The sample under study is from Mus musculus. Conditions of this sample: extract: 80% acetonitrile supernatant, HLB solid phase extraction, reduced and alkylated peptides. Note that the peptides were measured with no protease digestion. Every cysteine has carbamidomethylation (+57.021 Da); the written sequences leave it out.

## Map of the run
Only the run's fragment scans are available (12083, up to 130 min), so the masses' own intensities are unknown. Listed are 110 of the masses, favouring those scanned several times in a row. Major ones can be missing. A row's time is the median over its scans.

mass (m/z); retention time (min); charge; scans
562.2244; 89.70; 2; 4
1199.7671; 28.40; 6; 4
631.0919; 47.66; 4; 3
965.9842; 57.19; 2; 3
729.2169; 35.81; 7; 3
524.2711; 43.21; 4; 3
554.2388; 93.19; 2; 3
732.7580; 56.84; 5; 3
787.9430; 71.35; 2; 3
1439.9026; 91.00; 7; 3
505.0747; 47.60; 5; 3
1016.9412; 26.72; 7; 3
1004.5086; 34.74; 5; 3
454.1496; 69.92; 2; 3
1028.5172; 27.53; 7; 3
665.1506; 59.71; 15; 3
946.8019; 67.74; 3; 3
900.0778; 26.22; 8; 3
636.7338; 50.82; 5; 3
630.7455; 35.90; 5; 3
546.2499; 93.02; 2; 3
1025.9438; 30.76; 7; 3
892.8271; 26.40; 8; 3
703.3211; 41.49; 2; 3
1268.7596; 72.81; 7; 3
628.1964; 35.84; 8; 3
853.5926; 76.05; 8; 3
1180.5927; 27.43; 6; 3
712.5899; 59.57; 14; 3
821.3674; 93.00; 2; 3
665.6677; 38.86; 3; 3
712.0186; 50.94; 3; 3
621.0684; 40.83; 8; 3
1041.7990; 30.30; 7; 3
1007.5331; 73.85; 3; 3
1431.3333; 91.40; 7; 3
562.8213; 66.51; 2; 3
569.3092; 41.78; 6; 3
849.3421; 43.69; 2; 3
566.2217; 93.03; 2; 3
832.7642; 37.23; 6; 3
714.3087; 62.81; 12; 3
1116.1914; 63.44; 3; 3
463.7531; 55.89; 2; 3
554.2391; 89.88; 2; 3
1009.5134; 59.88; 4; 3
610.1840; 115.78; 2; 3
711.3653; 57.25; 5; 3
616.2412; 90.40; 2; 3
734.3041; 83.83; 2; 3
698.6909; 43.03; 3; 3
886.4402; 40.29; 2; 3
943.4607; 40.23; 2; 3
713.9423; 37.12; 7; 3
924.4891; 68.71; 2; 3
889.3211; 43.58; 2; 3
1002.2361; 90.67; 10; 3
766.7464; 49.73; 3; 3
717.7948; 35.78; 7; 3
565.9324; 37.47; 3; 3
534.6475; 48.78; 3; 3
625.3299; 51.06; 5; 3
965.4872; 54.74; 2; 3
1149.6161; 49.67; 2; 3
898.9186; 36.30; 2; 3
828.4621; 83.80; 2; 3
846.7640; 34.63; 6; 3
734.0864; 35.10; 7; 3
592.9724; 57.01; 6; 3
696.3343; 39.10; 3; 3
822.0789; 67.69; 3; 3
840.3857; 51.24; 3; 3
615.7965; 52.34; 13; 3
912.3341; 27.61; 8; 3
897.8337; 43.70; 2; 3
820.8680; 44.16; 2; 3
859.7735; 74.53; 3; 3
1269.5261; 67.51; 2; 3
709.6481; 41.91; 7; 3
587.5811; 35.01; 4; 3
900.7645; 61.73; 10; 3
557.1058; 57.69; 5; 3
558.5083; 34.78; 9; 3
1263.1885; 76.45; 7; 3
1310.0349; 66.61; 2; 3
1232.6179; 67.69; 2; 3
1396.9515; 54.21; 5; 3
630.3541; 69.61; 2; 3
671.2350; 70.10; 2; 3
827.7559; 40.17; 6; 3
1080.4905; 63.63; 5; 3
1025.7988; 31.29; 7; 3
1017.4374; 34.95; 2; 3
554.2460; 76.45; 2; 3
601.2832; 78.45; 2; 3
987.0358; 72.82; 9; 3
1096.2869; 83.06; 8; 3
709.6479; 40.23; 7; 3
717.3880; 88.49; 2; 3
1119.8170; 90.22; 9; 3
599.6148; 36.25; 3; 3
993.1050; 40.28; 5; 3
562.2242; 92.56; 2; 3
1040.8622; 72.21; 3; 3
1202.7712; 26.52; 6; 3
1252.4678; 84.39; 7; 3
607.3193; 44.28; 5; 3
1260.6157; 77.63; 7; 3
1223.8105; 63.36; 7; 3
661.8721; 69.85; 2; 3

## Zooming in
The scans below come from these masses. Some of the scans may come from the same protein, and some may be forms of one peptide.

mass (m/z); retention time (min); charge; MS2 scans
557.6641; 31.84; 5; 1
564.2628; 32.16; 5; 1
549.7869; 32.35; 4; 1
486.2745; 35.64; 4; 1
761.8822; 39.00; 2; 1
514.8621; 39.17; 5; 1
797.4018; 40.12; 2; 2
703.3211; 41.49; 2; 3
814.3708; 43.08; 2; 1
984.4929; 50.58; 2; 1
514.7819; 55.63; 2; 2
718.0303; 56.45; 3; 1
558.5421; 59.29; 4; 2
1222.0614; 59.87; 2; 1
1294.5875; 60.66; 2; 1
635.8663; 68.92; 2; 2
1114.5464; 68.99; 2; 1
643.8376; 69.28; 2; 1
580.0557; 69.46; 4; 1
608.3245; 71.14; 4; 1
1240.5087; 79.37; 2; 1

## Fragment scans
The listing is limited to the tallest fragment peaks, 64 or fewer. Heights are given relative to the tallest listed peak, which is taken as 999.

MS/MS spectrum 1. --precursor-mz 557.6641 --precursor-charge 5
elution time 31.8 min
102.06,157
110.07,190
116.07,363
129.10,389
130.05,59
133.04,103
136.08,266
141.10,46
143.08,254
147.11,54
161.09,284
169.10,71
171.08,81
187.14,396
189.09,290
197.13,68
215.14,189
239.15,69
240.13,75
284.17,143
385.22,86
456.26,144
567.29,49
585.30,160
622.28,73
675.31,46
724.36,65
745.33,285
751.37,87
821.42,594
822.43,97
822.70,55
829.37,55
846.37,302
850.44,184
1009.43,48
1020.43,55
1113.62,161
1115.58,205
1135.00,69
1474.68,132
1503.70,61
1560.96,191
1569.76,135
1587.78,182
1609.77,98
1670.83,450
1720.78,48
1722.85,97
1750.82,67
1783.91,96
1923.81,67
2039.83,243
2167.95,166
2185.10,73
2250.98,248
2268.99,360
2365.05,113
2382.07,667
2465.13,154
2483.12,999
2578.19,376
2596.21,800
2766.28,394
Putative peptide: STLTLTKDEYERHNSYTCEATHK (high, 99%)
Annotated peaks:
* 102.06 = E immonium
* 110.07 = H immonium
* 129.10 = y1-H2O
* 133.04 = C(cam) immonium
* 136.08 = Y immonium
* 147.11 = y1
* 161.09 = a2
* 171.08 = b2-H2O
* 187.14 = int(TL-CO)
* 189.09 = b2
* 197.13 = int(TL-H2O)
* 215.14 = int(TL)
* 385.22 = y3
* 456.26 = y4
* 567.29 = y5-H2O
* 585.30 = y5
* 745.33 = y6
* 846.37 = y7
* 1009.43 = y8
* 1020.43 = y16^2+
* 1135.00 = y18^2+
* 2039.83 = y16
* 2167.95 = y17
* 2250.98 = y18-H2O
* 2268.99 = y18
* 2365.05 = y19-NH3
* 2382.07 = y19
* 2465.13 = y20-H2O
* 2483.12 = y20
* 2578.19 = y21-H2O
* 2596.21 = y21

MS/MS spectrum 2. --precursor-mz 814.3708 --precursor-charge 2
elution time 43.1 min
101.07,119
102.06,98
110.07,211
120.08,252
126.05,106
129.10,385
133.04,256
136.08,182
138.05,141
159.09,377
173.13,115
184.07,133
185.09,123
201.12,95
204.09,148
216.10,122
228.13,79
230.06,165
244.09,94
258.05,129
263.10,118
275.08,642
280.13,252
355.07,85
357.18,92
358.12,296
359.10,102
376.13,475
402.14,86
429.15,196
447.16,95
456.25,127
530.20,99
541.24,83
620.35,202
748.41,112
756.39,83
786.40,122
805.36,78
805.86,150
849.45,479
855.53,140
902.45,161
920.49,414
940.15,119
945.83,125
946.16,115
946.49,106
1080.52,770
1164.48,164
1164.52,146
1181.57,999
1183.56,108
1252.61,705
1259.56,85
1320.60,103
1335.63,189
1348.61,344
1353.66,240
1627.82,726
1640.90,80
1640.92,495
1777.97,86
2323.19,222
Putative peptide: CNTATCATQRLANF (high, 99%)
Annotated peaks:
* 101.07 = Q immonium
* 120.08 = F immonium
* 133.04 = a1
* 216.10 = int(NT)
* 258.05 = b2-NH3
* 263.10 = y2-NH3
* 275.08 = b2
* 280.13 = y2
* 358.12 = b3-H2O
* 359.10 = b3-NH3
* 376.13 = b3
* 429.15 = b4-H2O
* 447.16 = b4
* 530.20 = b5-H2O
* 620.35 = y5
* 748.41 = y6
* 805.36 = p-H2O^2+
* 805.86 = p-NH3^2+
* 849.45 = y7
* 920.49 = y8
* 1080.52 = y9
* 1164.48 = b10
* 1181.57 = y10
* 1252.61 = y11
* 1259.56 = b11-H2O
* 1335.63 = y12-H2O
* 1348.61 = b12
* 1353.66 = y12

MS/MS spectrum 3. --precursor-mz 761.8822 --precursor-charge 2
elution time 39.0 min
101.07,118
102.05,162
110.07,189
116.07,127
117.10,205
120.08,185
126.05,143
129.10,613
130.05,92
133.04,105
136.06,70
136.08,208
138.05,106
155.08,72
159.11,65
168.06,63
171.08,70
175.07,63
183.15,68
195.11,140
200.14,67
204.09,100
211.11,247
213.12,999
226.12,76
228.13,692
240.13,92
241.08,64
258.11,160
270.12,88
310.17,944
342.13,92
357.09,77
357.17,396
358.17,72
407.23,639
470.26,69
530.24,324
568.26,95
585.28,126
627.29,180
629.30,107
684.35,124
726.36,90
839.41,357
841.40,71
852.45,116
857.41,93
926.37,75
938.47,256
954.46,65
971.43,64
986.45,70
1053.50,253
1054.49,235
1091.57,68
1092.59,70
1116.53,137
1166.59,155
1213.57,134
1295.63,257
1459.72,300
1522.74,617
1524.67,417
Putative peptide: VQELDVKCSGPPPP (high, 99%)
Annotated peaks:
* 101.07 = Q immonium
* 102.05 = E immonium
* 116.07 = y1
* 133.04 = C(cam) immonium
* 155.08 = int(GP)
* 195.11 = y2-H2O
* 200.14 = a2
* 211.11 = b2-NH3
* 213.12 = y2
* 228.13 = b2
* 258.11 = int(QE)
* 310.17 = y3
* 357.17 = b3
* 407.23 = y4
* 470.26 = b4
* 568.26 = b5-NH3
* 585.28 = b5
* 684.35 = b6
* 839.41 = y8
* 938.47 = y9
* 954.46 = b8-H2O
* 1053.50 = y10
* 1116.53 = b10
* 1166.59 = y11
* 1295.63 = y12
* 1522.74 = p

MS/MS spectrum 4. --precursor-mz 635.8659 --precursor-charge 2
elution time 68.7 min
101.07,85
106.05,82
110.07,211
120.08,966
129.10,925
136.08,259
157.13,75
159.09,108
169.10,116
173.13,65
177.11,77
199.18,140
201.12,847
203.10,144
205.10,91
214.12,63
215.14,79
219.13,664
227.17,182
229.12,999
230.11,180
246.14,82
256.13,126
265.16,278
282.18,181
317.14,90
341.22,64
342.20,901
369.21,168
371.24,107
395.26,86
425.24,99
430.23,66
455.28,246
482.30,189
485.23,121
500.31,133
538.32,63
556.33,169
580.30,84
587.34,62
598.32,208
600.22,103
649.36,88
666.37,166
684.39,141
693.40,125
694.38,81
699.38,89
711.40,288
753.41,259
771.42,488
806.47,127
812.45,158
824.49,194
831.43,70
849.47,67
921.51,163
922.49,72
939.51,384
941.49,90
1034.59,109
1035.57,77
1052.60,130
Putative peptide: DILLTQSPAILS (high, 99%)
Annotated peaks:
* 101.07 = Q immonium
* 106.05 = y1
* 169.10 = int(PA)
* 199.18 = int(IL-CO)
* 201.12 = a2
* 215.14 = int(LT)
* 219.13 = y2
* 227.17 = int(IL)
* 229.12 = b2
* 230.11 = int(TQ)
* 256.13 = int(SPA)
* 282.18 = int(PAI)
* 317.14 = int(TQS)
* 342.20 = b3
* 369.21 = int(SPAI)
* 395.26 = int(PAIL)
* 430.23 = int(LTQS)
* 455.28 = b4
* 482.30 = y5-H2O
* 500.31 = y5
* 538.32 = b5-H2O
* 556.33 = b5
* 587.34 = y6
* 666.37 = b6-H2O
* 684.39 = b6
* 753.41 = b7-H2O
* 771.42 = b7
* 921.51 = b9-H2O
* 922.49 = b9-NH3
* 939.51 = b9
* 1034.59 = b10-H2O
* 1035.57 = b10-NH3
* 1052.60 = b10

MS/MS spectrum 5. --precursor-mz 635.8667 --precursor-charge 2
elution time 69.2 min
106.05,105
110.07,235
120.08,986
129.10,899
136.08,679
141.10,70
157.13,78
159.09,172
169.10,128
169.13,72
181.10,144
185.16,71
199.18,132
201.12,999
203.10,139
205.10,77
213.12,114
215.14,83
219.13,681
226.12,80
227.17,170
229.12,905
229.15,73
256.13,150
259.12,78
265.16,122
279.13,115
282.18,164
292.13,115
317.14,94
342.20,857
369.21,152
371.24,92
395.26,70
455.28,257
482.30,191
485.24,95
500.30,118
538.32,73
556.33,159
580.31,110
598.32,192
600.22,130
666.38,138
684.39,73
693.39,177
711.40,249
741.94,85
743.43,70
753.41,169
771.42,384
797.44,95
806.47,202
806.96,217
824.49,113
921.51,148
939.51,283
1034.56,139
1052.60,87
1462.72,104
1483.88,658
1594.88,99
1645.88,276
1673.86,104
The same precursor as scan 4. Recurring here: scan 4's b5, b6, b7, b9, b10, y1, y2 and y5.
Putative peptide: DILLTQSPAILS (high, 99%)
Annotated peaks:
* 106.05 = y1
* 201.12 = a2
* 219.13 = y2
* 229.12 = b2
* 256.13 = int(SPA)
* 282.18 = int(PAI)
* 317.14 = int(TQS)
* 342.20 = b3
* 369.21 = int(SPAI)
* 395.26 = int(PAIL)
* 455.28 = b4
* 482.30 = y5-H2O
* 500.30 = y5
* 538.32 = b5-H2O
* 556.33 = b5
* 666.38 = b6-H2O
* 684.39 = b6
* 743.43 = a7
* 753.41 = b7-H2O
* 771.42 = b7
* 921.51 = b9-H2O
* 939.51 = b9
* 1052.60 = b10

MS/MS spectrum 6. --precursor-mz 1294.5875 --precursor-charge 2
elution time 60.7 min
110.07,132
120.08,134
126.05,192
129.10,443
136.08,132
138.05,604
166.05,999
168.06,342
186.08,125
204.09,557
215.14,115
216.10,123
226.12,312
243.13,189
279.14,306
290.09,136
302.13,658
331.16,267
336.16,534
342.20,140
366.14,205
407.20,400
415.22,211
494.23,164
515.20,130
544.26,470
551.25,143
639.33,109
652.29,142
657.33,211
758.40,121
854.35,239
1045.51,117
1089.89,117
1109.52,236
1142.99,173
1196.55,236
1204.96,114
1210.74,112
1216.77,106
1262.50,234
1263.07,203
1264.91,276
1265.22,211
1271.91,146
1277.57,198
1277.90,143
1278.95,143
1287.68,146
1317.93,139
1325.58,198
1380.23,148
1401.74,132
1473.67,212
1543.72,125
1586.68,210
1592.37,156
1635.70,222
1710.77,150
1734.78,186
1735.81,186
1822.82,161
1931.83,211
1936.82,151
Putative peptide: SDVLELTDENFESRVSDTGSAGLM(+15.99) (high, 99%)
Annotated peaks:
* 120.08 = F immonium
* 166.05 = y1
* 215.14 = y2-CH4SO
* 216.10 = int(GSA)
* 243.13 = int(LE)
* 279.14 = y2
* 302.13 = b3
* 336.16 = y3
* 342.20 = int(VLE)
* 407.20 = y4
* 415.22 = b4
* 494.23 = y5
* 544.26 = b5
* 551.25 = y6
* 639.33 = b6-H2O
* 652.29 = y7
* 657.33 = b6
* 758.40 = b7
* 854.35 = y9
* 1109.52 = y11
* 1196.55 = y12
* 1325.58 = y13
* 1586.68 = y15
* 1734.78 = b15
* 1931.83 = y18

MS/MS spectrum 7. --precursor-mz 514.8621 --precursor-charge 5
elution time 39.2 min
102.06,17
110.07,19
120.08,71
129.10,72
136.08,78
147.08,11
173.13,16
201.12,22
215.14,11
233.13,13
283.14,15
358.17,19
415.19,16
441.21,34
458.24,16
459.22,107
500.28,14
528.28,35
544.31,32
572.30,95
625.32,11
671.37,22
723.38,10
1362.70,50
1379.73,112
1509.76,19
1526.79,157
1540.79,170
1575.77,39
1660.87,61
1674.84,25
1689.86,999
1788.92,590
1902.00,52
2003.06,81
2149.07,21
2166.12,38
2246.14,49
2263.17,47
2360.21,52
Putative peptide: LLSHRNCLLPEDQLTICCKVT (low, 60%)
Annotated peaks:
* 102.06 = y1-H2O
* 110.07 = H immonium
* 201.12 = y2-H2O
* 441.21 = y7^2+
* 1689.86 = b14

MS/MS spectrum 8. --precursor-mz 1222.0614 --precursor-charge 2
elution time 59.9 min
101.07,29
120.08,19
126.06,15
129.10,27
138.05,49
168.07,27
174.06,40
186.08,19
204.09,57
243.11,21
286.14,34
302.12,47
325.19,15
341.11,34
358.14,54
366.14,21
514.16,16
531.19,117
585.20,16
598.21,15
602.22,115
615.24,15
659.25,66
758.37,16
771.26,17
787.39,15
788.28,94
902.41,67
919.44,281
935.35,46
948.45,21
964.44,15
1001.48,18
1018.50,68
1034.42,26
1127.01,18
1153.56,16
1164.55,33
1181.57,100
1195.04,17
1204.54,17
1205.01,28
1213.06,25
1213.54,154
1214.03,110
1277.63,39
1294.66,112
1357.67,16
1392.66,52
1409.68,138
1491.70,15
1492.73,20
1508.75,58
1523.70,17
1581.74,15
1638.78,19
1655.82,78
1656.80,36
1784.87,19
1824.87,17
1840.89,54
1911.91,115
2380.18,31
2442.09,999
Putative peptide: (+42.01)-MQNDAGEFVDLYVPRKCSASN (fairly high, 90%)
Annotated peaks:
* 101.07 = Q immonium
* 120.08 = F immonium
* 174.06 = b1
* 243.11 = int(QN)
* 302.12 = b2
* 358.14 = int(QND)
* 514.16 = b4-NH3
* 531.19 = b4
* 585.20 = b5-NH3
* 602.22 = b5
* 659.25 = b6
* 771.26 = b7-NH3
* 788.28 = b7
* 902.41 = y8-NH3
* 919.44 = y8
* 935.35 = b8
* 948.45 = y17-NH3^2+
* 1001.48 = y9-NH3
* 1018.50 = y9
* 1034.42 = b9
* 1127.01 = y20-NH3^2+
* 1164.55 = y10-NH3
* 1181.57 = y10
* 1213.06 = p-H2O^2+
* 1213.54 = p-NH3^2+
* 1277.63 = y11-NH3
* 1294.66 = y11
* 1392.66 = y12-NH3
* 1409.68 = y12
* 1491.70 = y13-NH3
* 1508.75 = y13
* 1638.78 = y14-NH3
* 1655.82 = y14
* 1784.87 = y15
* 1824.87 = y16-NH3

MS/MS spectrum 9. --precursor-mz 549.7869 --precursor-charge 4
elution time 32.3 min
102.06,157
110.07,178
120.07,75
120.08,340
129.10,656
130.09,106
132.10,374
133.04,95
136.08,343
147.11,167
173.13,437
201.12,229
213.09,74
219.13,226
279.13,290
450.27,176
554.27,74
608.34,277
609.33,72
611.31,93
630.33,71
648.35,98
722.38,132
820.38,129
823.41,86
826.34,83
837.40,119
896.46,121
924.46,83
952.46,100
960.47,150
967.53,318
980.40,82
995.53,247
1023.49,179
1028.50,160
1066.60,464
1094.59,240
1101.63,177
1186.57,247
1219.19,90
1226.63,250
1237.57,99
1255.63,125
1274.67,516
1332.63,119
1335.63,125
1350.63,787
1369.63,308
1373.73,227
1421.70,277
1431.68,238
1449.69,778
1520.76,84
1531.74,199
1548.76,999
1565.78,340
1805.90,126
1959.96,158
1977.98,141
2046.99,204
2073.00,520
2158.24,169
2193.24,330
Putative peptide: EARKNSHHFENVVKETASL (high, 99%)
Annotated peaks:
* 102.06 = a1
* 110.07 = H immonium
* 120.08 = F immonium
* 132.10 = y1
* 201.12 = y2-H2O
* 219.13 = y2
* 554.27 = b9^2+
* 648.35 = y6
* 823.41 = b7
* 960.47 = b8
* 1332.63 = b11-H2O
* 1350.63 = b11
* 1421.70 = a12
* 1431.68 = b12-H2O
* 1449.69 = b12
* 1531.74 = b13-NH3
* 1548.76 = b13
* 1805.90 = b15
* 1959.96 = b17-H2O
* 1977.98 = b17
* 2046.99 = b18-H2O

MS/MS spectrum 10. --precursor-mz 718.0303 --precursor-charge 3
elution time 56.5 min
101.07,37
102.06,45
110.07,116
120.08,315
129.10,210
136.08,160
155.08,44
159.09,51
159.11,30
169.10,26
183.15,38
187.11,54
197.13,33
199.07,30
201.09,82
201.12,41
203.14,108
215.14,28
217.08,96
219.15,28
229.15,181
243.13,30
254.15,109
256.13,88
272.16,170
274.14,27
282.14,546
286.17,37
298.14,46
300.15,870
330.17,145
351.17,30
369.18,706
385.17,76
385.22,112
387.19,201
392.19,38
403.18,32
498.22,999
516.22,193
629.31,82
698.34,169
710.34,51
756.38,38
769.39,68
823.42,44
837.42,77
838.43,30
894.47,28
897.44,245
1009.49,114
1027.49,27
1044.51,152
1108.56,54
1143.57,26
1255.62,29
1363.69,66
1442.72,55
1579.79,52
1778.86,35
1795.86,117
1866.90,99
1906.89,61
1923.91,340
Putative peptide: RLDPTDAQFVDAIHTDAGPI (high, 99%)
Annotated peaks:
* 110.07 = H immonium
* 120.08 = F immonium
* 229.15 = y2
* 286.17 = y3
* 300.15 = int(DAI)
* 385.17 = int(PTDA)
* 385.22 = b3
* 698.34 = b6
* 710.34 = y7
* 769.39 = b7
* 823.42 = y8
* 894.47 = y9
* 897.44 = b8
* 1009.49 = y10
* 1027.49 = b9-NH3
* 1044.51 = b9
* 1108.56 = y11
* 1143.57 = b10
* 1255.62 = y12
* 1442.72 = b13
* 1579.79 = b14
* 1795.86 = b16
* 1866.90 = b17
* 1906.89 = b18-NH3
* 1923.91 = b18

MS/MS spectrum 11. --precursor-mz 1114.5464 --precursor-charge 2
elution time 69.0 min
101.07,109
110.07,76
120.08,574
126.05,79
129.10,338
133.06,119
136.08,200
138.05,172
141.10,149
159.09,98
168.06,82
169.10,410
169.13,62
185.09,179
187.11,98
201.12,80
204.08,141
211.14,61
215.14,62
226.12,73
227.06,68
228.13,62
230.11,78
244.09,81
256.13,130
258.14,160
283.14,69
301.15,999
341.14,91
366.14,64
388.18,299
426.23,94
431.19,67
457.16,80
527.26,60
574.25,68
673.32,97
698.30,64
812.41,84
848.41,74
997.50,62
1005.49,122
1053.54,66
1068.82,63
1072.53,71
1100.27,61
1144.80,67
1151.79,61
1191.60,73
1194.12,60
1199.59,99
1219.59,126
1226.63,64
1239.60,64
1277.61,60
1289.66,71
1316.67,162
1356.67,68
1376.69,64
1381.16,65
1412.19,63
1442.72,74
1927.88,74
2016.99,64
Putative peptide: DVPSPYEVKGFPTIYFSPAN (fairly high, 90%)
Annotated peaks:
* 120.08 = F immonium
* 133.06 = y1
* 136.08 = Y immonium
* 187.11 = a2
* 256.13 = int(SPA)
* 283.14 = y3-H2O
* 301.15 = y3
* 388.18 = y4
* 673.32 = int(PSPYEV)
* 997.50 = b9-H2O
* 1072.53 = b10
* 1191.60 = a11
* 1219.59 = b11

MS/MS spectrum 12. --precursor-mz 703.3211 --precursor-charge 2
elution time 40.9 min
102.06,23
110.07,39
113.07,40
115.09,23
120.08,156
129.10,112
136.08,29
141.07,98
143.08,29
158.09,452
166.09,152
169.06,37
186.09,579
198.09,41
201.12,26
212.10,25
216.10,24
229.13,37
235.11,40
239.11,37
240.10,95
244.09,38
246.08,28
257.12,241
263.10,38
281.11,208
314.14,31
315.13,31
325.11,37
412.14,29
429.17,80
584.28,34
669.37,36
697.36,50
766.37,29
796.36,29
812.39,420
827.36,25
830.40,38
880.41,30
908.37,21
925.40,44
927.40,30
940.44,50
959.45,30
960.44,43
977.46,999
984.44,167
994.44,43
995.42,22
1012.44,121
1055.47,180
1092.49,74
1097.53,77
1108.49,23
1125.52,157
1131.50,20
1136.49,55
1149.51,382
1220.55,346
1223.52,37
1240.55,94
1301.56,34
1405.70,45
Putative peptide: NAAGDPNRESLDF (high, 99%)
Annotated peaks:
* 102.06 = E immonium
* 115.09 = int(AA-CO)
* 120.08 = F immonium
* 143.08 = int(AA)
* 158.09 = a2
* 166.09 = y1
* 169.06 = b2-NH3
* 186.09 = b2
* 201.12 = int(SL)
* 212.10 = int(PN)
* 229.13 = a3
* 239.11 = b3-H2O
* 240.10 = b3-NH3
* 244.09 = int(AGD)
* 257.12 = b3
* 263.10 = y2-H2O
* 281.11 = y2
* 314.14 = b4
* 315.13 = int(AAGD)
* 412.14 = b5-NH3
* 429.17 = b5
* 584.28 = int(PNRES)
* 697.36 = int(PNRESL)
* 766.37 = y6
* 796.36 = b8
* 880.41 = y7
* 925.40 = b9
* 959.45 = y8-H2O
* 960.44 = y8-NH3
* 977.46 = y8
* 994.44 = b10-H2O
* 995.42 = b10-NH3
* 1012.44 = b10
* 1092.49 = y9
* 1097.53 = a11
* 1108.49 = b11-NH3
* 1125.52 = b11
* 1131.50 = y10-H2O
* 1149.51 = y10
* 1220.55 = y11
* 1223.52 = b12-NH3
* 1240.55 = b12

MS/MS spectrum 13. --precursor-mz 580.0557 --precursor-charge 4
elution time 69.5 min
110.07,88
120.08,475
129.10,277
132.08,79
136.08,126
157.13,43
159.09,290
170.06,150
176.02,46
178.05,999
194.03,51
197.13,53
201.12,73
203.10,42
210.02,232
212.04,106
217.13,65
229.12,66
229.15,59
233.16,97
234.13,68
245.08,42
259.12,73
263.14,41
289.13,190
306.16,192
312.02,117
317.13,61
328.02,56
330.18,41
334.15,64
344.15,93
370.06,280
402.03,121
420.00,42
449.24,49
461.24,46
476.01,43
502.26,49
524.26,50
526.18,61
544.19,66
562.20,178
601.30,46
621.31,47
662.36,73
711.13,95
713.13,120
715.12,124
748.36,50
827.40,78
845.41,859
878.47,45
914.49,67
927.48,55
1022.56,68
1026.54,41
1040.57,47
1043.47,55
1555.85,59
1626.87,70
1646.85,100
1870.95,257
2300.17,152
Putative peptide: WFLDEAAARLLSVPFEKHST (fairly high, 90%)
Annotated peaks:
* 110.07 = H immonium
* 120.08 = F immonium
* 159.09 = W immonium
* 306.16 = a2
* 334.15 = b2
* 344.15 = y3
* 502.26 = int(PFEK)
* 601.30 = y5
* 748.36 = y6
* 827.40 = y7-H2O
* 845.41 = y7
* 878.47 = y16^2+
* 1555.85 = y14
* 1626.87 = y15
* 1870.95 = y17

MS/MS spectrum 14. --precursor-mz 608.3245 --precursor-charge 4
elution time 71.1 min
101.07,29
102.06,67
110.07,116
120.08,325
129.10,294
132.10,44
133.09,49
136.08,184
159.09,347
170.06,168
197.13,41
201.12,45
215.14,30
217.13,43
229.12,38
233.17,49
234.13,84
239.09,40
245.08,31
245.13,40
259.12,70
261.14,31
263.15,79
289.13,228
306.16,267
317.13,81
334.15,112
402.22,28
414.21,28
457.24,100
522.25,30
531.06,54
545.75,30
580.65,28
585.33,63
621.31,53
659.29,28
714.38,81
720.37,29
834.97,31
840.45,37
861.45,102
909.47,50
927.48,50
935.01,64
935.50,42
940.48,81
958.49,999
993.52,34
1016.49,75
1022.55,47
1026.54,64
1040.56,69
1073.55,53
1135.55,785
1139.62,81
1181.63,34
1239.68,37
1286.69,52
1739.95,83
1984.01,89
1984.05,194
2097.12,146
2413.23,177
Relative to scan 13, the neutral mass is about 113.08 Da heavier. The peaks in common include that scan's b2. Moved by the same mass: that scan's y3 to 457.24 (y4 here), y5 to 714.38 (y6 here), y6 to 861.45 (y7 here), y7 to 958.49 (y8 here), y15 to 1739.95 (y16 here).
Putative peptide: WFLDEAAARLLSVPFEKHSTL (high, 99%)
Annotated peaks:
* 102.06 = E immonium
* 110.07 = H immonium
* 120.08 = F immonium
* 132.10 = y1
* 159.09 = W immonium
* 197.13 = int(VP)
* 201.12 = int(LS)
* 215.14 = y2-H2O
* 217.13 = int(PF-CO)
* 229.12 = int(LD)
* 245.08 = int(DE)
* 245.13 = int(PF)
* 306.16 = a2
* 334.15 = b2
* 457.24 = y4
* 522.25 = b9-NH3^2+
* 580.65 = y16^3+
* 585.33 = y5
* 714.38 = y6
* 834.97 = y15^2+
* 861.45 = y7
* 935.01 = y17^2+
* 940.48 = y8-H2O
* 958.49 = y8
* 1040.56 = y9-NH3
* 1239.68 = y11-H2O
* 1286.69 = b11
* 1739.95 = y16
* 1984.05 = y18
* 2097.12 = y19

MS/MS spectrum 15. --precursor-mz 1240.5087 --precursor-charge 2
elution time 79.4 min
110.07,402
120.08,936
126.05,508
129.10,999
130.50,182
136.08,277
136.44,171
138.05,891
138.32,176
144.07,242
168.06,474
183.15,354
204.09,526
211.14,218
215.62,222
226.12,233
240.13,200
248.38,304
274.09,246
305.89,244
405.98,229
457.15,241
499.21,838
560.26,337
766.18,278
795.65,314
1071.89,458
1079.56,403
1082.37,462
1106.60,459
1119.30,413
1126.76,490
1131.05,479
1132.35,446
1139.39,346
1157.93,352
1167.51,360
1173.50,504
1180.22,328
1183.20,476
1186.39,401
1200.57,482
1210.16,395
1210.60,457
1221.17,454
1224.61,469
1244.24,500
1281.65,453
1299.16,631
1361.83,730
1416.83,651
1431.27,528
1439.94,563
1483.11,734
Putative peptide: no peptide assigned

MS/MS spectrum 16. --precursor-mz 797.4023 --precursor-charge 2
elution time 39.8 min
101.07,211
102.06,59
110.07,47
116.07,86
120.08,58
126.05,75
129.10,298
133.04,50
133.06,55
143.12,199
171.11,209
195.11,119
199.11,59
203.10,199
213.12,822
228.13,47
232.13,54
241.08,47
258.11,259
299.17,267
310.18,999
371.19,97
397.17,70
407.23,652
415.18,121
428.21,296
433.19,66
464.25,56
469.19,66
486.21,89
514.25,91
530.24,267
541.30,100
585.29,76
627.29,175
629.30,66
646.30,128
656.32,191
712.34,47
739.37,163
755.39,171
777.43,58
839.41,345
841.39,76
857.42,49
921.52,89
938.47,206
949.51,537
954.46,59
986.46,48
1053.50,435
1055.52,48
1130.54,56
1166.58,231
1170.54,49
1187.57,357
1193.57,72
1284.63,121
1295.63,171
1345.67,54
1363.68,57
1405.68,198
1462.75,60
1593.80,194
Compared with scan 3, the neutral mass is about 71.04 Da heavier. The peaks in common include that scan's y2, y3, y4, y8, y9, y10, y11 and y12. Shifted by that mass: that scan's b2 to 299.17 (b3 here), b3 to 428.21 (b4 here), b4 to 541.30 (b5 here), b5 to 656.32 (b6 here), b6 to 755.39 (b7 here).
Putative peptide: AVQELDVKCSGPPPP (high, 99%)
Annotated peaks:
* 101.07 = Q immonium
* 102.06 = E immonium
* 116.07 = y1
* 133.04 = C(cam) immonium
* 143.12 = a2
* 171.11 = b2
* 195.11 = y2-H2O
* 213.12 = y2
* 228.13 = int(VQ)
* 258.11 = int(QE)
* 299.17 = b3
* 310.18 = y3
* 371.19 = int(QEL)
* 407.23 = y4
* 428.21 = b4
* 433.19 = int(KCSG)
* 464.25 = y5
* 486.21 = int(QELD)
* 541.30 = b5
* 585.29 = b11-H2O^2+
* 656.32 = b6
* 712.34 = y13^2+
* 755.39 = b7
* 839.41 = y8
* 938.47 = y9
* 1053.50 = y10
* 1130.54 = b10
* 1166.58 = y11
* 1170.54 = b11-NH3
* 1187.57 = b11
* 1284.63 = b12
* 1295.63 = y12
* 1405.68 = y13-H2O
* 1593.80 = p

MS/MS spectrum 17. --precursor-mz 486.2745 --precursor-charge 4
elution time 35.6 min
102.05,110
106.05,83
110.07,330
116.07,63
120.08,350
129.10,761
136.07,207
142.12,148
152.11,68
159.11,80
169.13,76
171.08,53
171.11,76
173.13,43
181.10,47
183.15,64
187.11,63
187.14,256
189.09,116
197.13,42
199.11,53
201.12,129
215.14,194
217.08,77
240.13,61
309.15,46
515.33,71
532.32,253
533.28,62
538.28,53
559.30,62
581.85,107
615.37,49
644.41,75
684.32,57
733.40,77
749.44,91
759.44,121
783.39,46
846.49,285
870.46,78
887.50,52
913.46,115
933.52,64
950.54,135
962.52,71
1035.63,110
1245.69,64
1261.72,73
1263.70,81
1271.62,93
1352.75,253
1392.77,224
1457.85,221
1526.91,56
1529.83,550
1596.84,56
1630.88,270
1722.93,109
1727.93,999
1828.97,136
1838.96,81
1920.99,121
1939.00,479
Putative peptide: LTPTHYLTKQDVERLK (high, 99%)
Annotated peaks:
* 102.05 = E immonium
* 110.07 = H immonium
* 129.10 = y1-H2O
* 136.07 = Y immonium
* 187.14 = a2
* 197.13 = b2-H2O
* 215.14 = b2
* 615.37 = y10^2+
* 644.41 = y5
* 759.44 = y6
* 870.46 = y7-NH3
* 887.50 = y7
* 1392.77 = y11
* 1529.83 = y12
* 1630.88 = y13
* 1727.93 = y14
* 1828.97 = y15

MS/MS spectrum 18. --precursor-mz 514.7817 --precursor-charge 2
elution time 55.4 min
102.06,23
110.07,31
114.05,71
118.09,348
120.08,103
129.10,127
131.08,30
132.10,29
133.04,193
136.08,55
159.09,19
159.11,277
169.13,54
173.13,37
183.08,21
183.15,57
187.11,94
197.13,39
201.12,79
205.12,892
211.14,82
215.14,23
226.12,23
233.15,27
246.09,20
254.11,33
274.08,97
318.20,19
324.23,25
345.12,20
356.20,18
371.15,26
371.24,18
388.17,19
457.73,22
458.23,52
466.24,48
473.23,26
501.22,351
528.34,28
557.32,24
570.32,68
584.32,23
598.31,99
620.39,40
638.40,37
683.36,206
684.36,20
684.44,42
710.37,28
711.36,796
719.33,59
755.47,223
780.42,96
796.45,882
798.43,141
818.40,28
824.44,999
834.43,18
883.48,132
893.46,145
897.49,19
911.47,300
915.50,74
Putative peptide: (+42.01)-ACARPLISV (fairly high, 95%)
Annotated peaks:
* 114.05 = b1
* 118.09 = y1
* 133.04 = C(cam) immonium
* 173.13 = int(IS-CO)
* 183.15 = int(PL-CO)
* 187.11 = y2-H2O
* 201.12 = int(IS)
* 205.12 = y2
* 211.14 = int(PL)
* 246.09 = a2
* 274.08 = b2
* 318.20 = y3
* 324.23 = int(PLI)
* 345.12 = b3
* 388.17 = int(CAR)
* 473.23 = a4
* 501.22 = b4
* 528.34 = y5
* 683.36 = a6
* 684.44 = y6
* 711.36 = b6
* 755.47 = y7
* 796.45 = a7
* 824.44 = b7
* 883.48 = a8
* 893.46 = b8-H2O
* 897.49 = y8-H2O
* 911.47 = b8
* 915.50 = y8

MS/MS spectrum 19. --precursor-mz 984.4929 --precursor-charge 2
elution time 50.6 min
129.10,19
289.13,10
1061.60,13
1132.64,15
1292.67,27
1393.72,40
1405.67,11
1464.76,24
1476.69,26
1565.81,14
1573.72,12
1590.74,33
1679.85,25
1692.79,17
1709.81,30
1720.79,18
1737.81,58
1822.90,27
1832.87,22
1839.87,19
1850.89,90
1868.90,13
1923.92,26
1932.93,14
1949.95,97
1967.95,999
Putative peptide: KCNTATCATQRLANFLV (high, 99%)
Annotated peaks:
* 289.13 = b2
* 1061.60 = y9
* 1132.64 = y10
* 1292.67 = y11
* 1393.72 = y12
* 1405.67 = b12
* 1464.76 = y13
* 1476.69 = b13
* 1565.81 = y14
* 1573.72 = b14-NH3
* 1590.74 = b14
* 1679.85 = y15
* 1709.81 = a15
* 1720.79 = b15-NH3
* 1737.81 = b15
* 1822.90 = a16
* 1832.87 = b16-H2O
* 1839.87 = y16
* 1850.89 = b16

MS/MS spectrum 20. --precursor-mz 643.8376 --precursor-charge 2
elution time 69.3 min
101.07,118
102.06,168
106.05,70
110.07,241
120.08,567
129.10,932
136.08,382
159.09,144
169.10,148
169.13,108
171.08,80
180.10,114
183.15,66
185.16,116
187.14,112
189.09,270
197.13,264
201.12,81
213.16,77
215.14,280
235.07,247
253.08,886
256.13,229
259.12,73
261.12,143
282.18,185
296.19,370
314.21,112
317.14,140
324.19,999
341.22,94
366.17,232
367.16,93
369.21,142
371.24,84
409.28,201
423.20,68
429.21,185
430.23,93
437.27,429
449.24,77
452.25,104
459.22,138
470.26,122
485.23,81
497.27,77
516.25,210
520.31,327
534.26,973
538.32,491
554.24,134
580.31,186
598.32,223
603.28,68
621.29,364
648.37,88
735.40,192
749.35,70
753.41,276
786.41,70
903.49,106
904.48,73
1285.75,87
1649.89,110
Putative peptide: (-17.03)-QIVLTQSPAIM(+15.99)S (high, 98%)
Annotated peaks:
* 101.07 = Q immonium
* 106.05 = y1
* 169.10 = int(PA)
* 185.16 = int(IV-CO)
* 187.14 = int(LT-CO)
* 189.09 = y2-CH4SO
* 197.13 = a2
* 213.16 = int(IV)
* 215.14 = int(LT)
* 235.07 = y2-H2O
* 253.08 = y2
* 256.13 = int(SPA)
* 261.12 = int(IM(+15.99))
* 282.18 = int(PAI)
* 296.19 = a3
* 314.21 = int(VLT)
* 317.14 = int(TQS)
* 324.19 = b3
* 366.17 = y3
* 369.21 = int(SPAI)
* 409.28 = a4
* 429.21 = int(PAIM(+15.99))
* 430.23 = int(LTQS)
* 437.27 = b4
* 470.26 = y5-CH4SO
* 516.25 = y5-H2O
* 520.31 = b5-H2O
* 534.26 = y5
* 538.32 = b5
* 603.28 = y6-H2O
* 621.29 = y6
* 648.37 = b6-H2O
* 735.40 = b7-H2O
* 749.35 = y7
* 753.41 = b7
* 903.49 = b9-H2O
* 904.48 = b9-NH3

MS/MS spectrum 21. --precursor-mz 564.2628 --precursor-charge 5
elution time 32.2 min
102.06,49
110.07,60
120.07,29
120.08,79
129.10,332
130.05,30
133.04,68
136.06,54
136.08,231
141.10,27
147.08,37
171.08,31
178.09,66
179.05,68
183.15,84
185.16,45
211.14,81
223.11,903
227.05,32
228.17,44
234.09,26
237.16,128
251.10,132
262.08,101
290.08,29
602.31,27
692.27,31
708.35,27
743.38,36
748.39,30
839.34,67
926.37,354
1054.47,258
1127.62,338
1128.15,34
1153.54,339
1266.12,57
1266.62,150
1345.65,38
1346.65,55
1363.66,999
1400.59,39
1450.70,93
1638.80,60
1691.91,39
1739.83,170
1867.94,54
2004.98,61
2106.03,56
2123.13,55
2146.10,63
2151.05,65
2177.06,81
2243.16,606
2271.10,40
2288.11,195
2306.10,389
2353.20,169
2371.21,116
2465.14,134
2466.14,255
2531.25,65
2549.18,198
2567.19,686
Putative peptide: SYTCEATHKTSTSPIVKSFNRNEC (high, 99%)
Annotated peaks:
* 102.06 = E immonium
* 110.07 = H immonium
* 120.08 = F immonium
* 133.04 = C(cam) immonium
* 136.08 = Y immonium
* 179.05 = y1
* 183.15 = int(PI-CO)
* 211.14 = int(PI)
* 223.11 = a2
* 228.17 = int(VK)
* 234.09 = int(TC-CO)
* 251.10 = b2
* 262.08 = int(TC)
* 290.08 = y2-H2O
* 692.27 = y5
* 839.34 = y6
* 926.37 = y7
* 1054.47 = y8
* 1153.54 = y9
* 1266.62 = y10
* 1345.65 = y11-H2O
* 1346.65 = y11-NH3
* 1363.66 = y11
* 1450.70 = y12
* 1638.80 = y14
* 1739.83 = y15
* 1867.94 = y16
* 2004.98 = y17
* 2106.03 = y18
* 2177.06 = y19
* 2288.11 = y20-H2O
* 2306.10 = y20
* 2466.14 = y21
* 2549.18 = y22-H2O
* 2567.19 = y22

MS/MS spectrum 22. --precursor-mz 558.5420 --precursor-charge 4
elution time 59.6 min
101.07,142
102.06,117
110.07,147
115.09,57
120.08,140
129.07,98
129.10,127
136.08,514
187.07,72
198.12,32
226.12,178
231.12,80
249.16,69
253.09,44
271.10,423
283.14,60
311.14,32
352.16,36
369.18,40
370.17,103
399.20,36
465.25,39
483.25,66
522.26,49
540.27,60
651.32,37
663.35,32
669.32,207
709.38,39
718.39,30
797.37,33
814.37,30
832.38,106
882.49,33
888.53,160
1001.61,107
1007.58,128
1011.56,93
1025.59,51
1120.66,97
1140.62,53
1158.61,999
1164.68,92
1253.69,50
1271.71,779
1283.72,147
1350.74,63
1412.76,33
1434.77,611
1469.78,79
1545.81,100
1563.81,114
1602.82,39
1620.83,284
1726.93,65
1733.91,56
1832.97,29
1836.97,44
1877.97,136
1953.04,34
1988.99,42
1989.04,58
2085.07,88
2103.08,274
Putative peptide: GAPQGSLGEYLFERLTLKHD (high, 99%)
Annotated peaks:
* 101.07 = a2
* 102.06 = E immonium
* 110.07 = H immonium
* 120.08 = F immonium
* 129.07 = b2
* 136.08 = Y immonium
* 187.07 = int(GE)
* 198.12 = a3
* 226.12 = b3
* 253.09 = y2-H2O
* 271.10 = y2
* 283.14 = int(PQG)
* 370.17 = int(PQGS)
* 399.20 = y3
* 483.25 = int(PQGSL)
* 540.27 = int(PQGSLG)
* 709.38 = y6-NH3
* 797.37 = b9
* 1011.56 = y8
* 1140.62 = y9-H2O
* 1158.61 = y9
* 1253.69 = y10-H2O
* 1271.71 = y10
* 1434.77 = y11
* 1545.81 = y12-H2O
* 1563.81 = y12
* 1602.82 = y13-H2O
* 1620.83 = y13
* 1733.91 = y14
* 1877.97 = y16
* 1988.99 = y17-NH3
* 2085.07 = y18-H2O
* 2103.08 = y18

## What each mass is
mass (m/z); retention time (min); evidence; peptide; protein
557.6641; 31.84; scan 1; STLTLTKDEYERHNSYTCEATHK; Monoclonal 11D8 anti-human butyrylcholinesterase (BChE) light chain (A0A0M4KEQ7)
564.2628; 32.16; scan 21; SYTCEATHKTSTSPIVKSFNRNEC; Monoclonal 11D8 anti-human butyrylcholinesterase (BChE) light chain (A0A0M4KEQ7)
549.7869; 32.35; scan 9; EARKNSHHFENVVKETASL; Ggh
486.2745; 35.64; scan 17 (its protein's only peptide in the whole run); LTPTHYLTKQDVERLK; Rpn2 (rests on one peptide)
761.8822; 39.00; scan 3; VQELDVKCSGPPPP; Ig-like domain-containing protein (Q9DCD9)
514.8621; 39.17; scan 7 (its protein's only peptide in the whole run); LLSHRNCLLPEDQLTICCKVT (uncertain); Gm9125 (or a close relative), if the peptide is right (rests on one peptide)
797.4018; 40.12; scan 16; AVQELDVKCSGPPPP; Ig-like domain-containing protein (Q9DCD9)
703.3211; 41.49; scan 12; NAAGDPNRESLDF; Iapp
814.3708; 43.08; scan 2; CNTATCATQRLANF; Iapp
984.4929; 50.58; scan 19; KCNTATCATQRLANFLV; Iapp
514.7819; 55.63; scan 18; (+42.01)-ACARPLISV; Rpl4
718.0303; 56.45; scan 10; RLDPTDAQFVDAIHTDAGPI; Pnlip
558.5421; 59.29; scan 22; GAPQGSLGEYLFERLTLKHD; Ftl1
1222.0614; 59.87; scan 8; (+42.01)-MQNDAGEFVDLYVPRKCSASN; Rps21
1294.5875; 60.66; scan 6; SDVLELTDENFESRVSDTGSAGLM(+15.99); Pdia3
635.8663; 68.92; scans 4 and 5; DILLTQSPAILS; Monoclonal 11D8 anti-human butyrylcholinesterase (BChE) light chain (A0A0M4KEQ7)
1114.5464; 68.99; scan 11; DVPSPYEVKGFPTIYFSPAN; Pdia3
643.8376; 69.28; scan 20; (-17.03)-QIVLTQSPAIM(+15.99)S; a variant or close relative of Monoclonal 11D8 anti-human butyrylcholinesterase (BChE) light chain (A0A0M4KEQ7)
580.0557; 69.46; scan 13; WFLDEAAARLLSVPFEKHST; Pgls
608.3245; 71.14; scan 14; WFLDEAAARLLSVPFEKHSTL; Pgls
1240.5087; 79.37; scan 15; unassigned; -

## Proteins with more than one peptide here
- Scans 1, 4, 5, 20 and 21: 4 peptides of Monoclonal 11D8 anti-human butyrylcholinesterase (BChE) light chain (A0A0M4KEQ7) or of its close relatives.
- Scans 2, 12 and 19: 3 peptides of Islet amyloid polypeptide (Iapp, P12968). These scans cover residues 38-54 and 78-90 of its 93 residues.
- Scans 3 and 16: 2 peptides of Ig-like domain-containing protein (Q9DCD9). These scans cover residues 174-188 of its 426 residues.
- Scans 6 and 11: 2 peptides of Protein disulfide-isomerase A3 (Pdia3, P27773). These scans cover residues 25-48 and 440-459 of its 505 residues.
- Scans 13 and 14: 2 peptides of 6-phosphogluconolactonase (Pgls, Q9CQ60). These scans cover residues 237-257 of its 257 residues.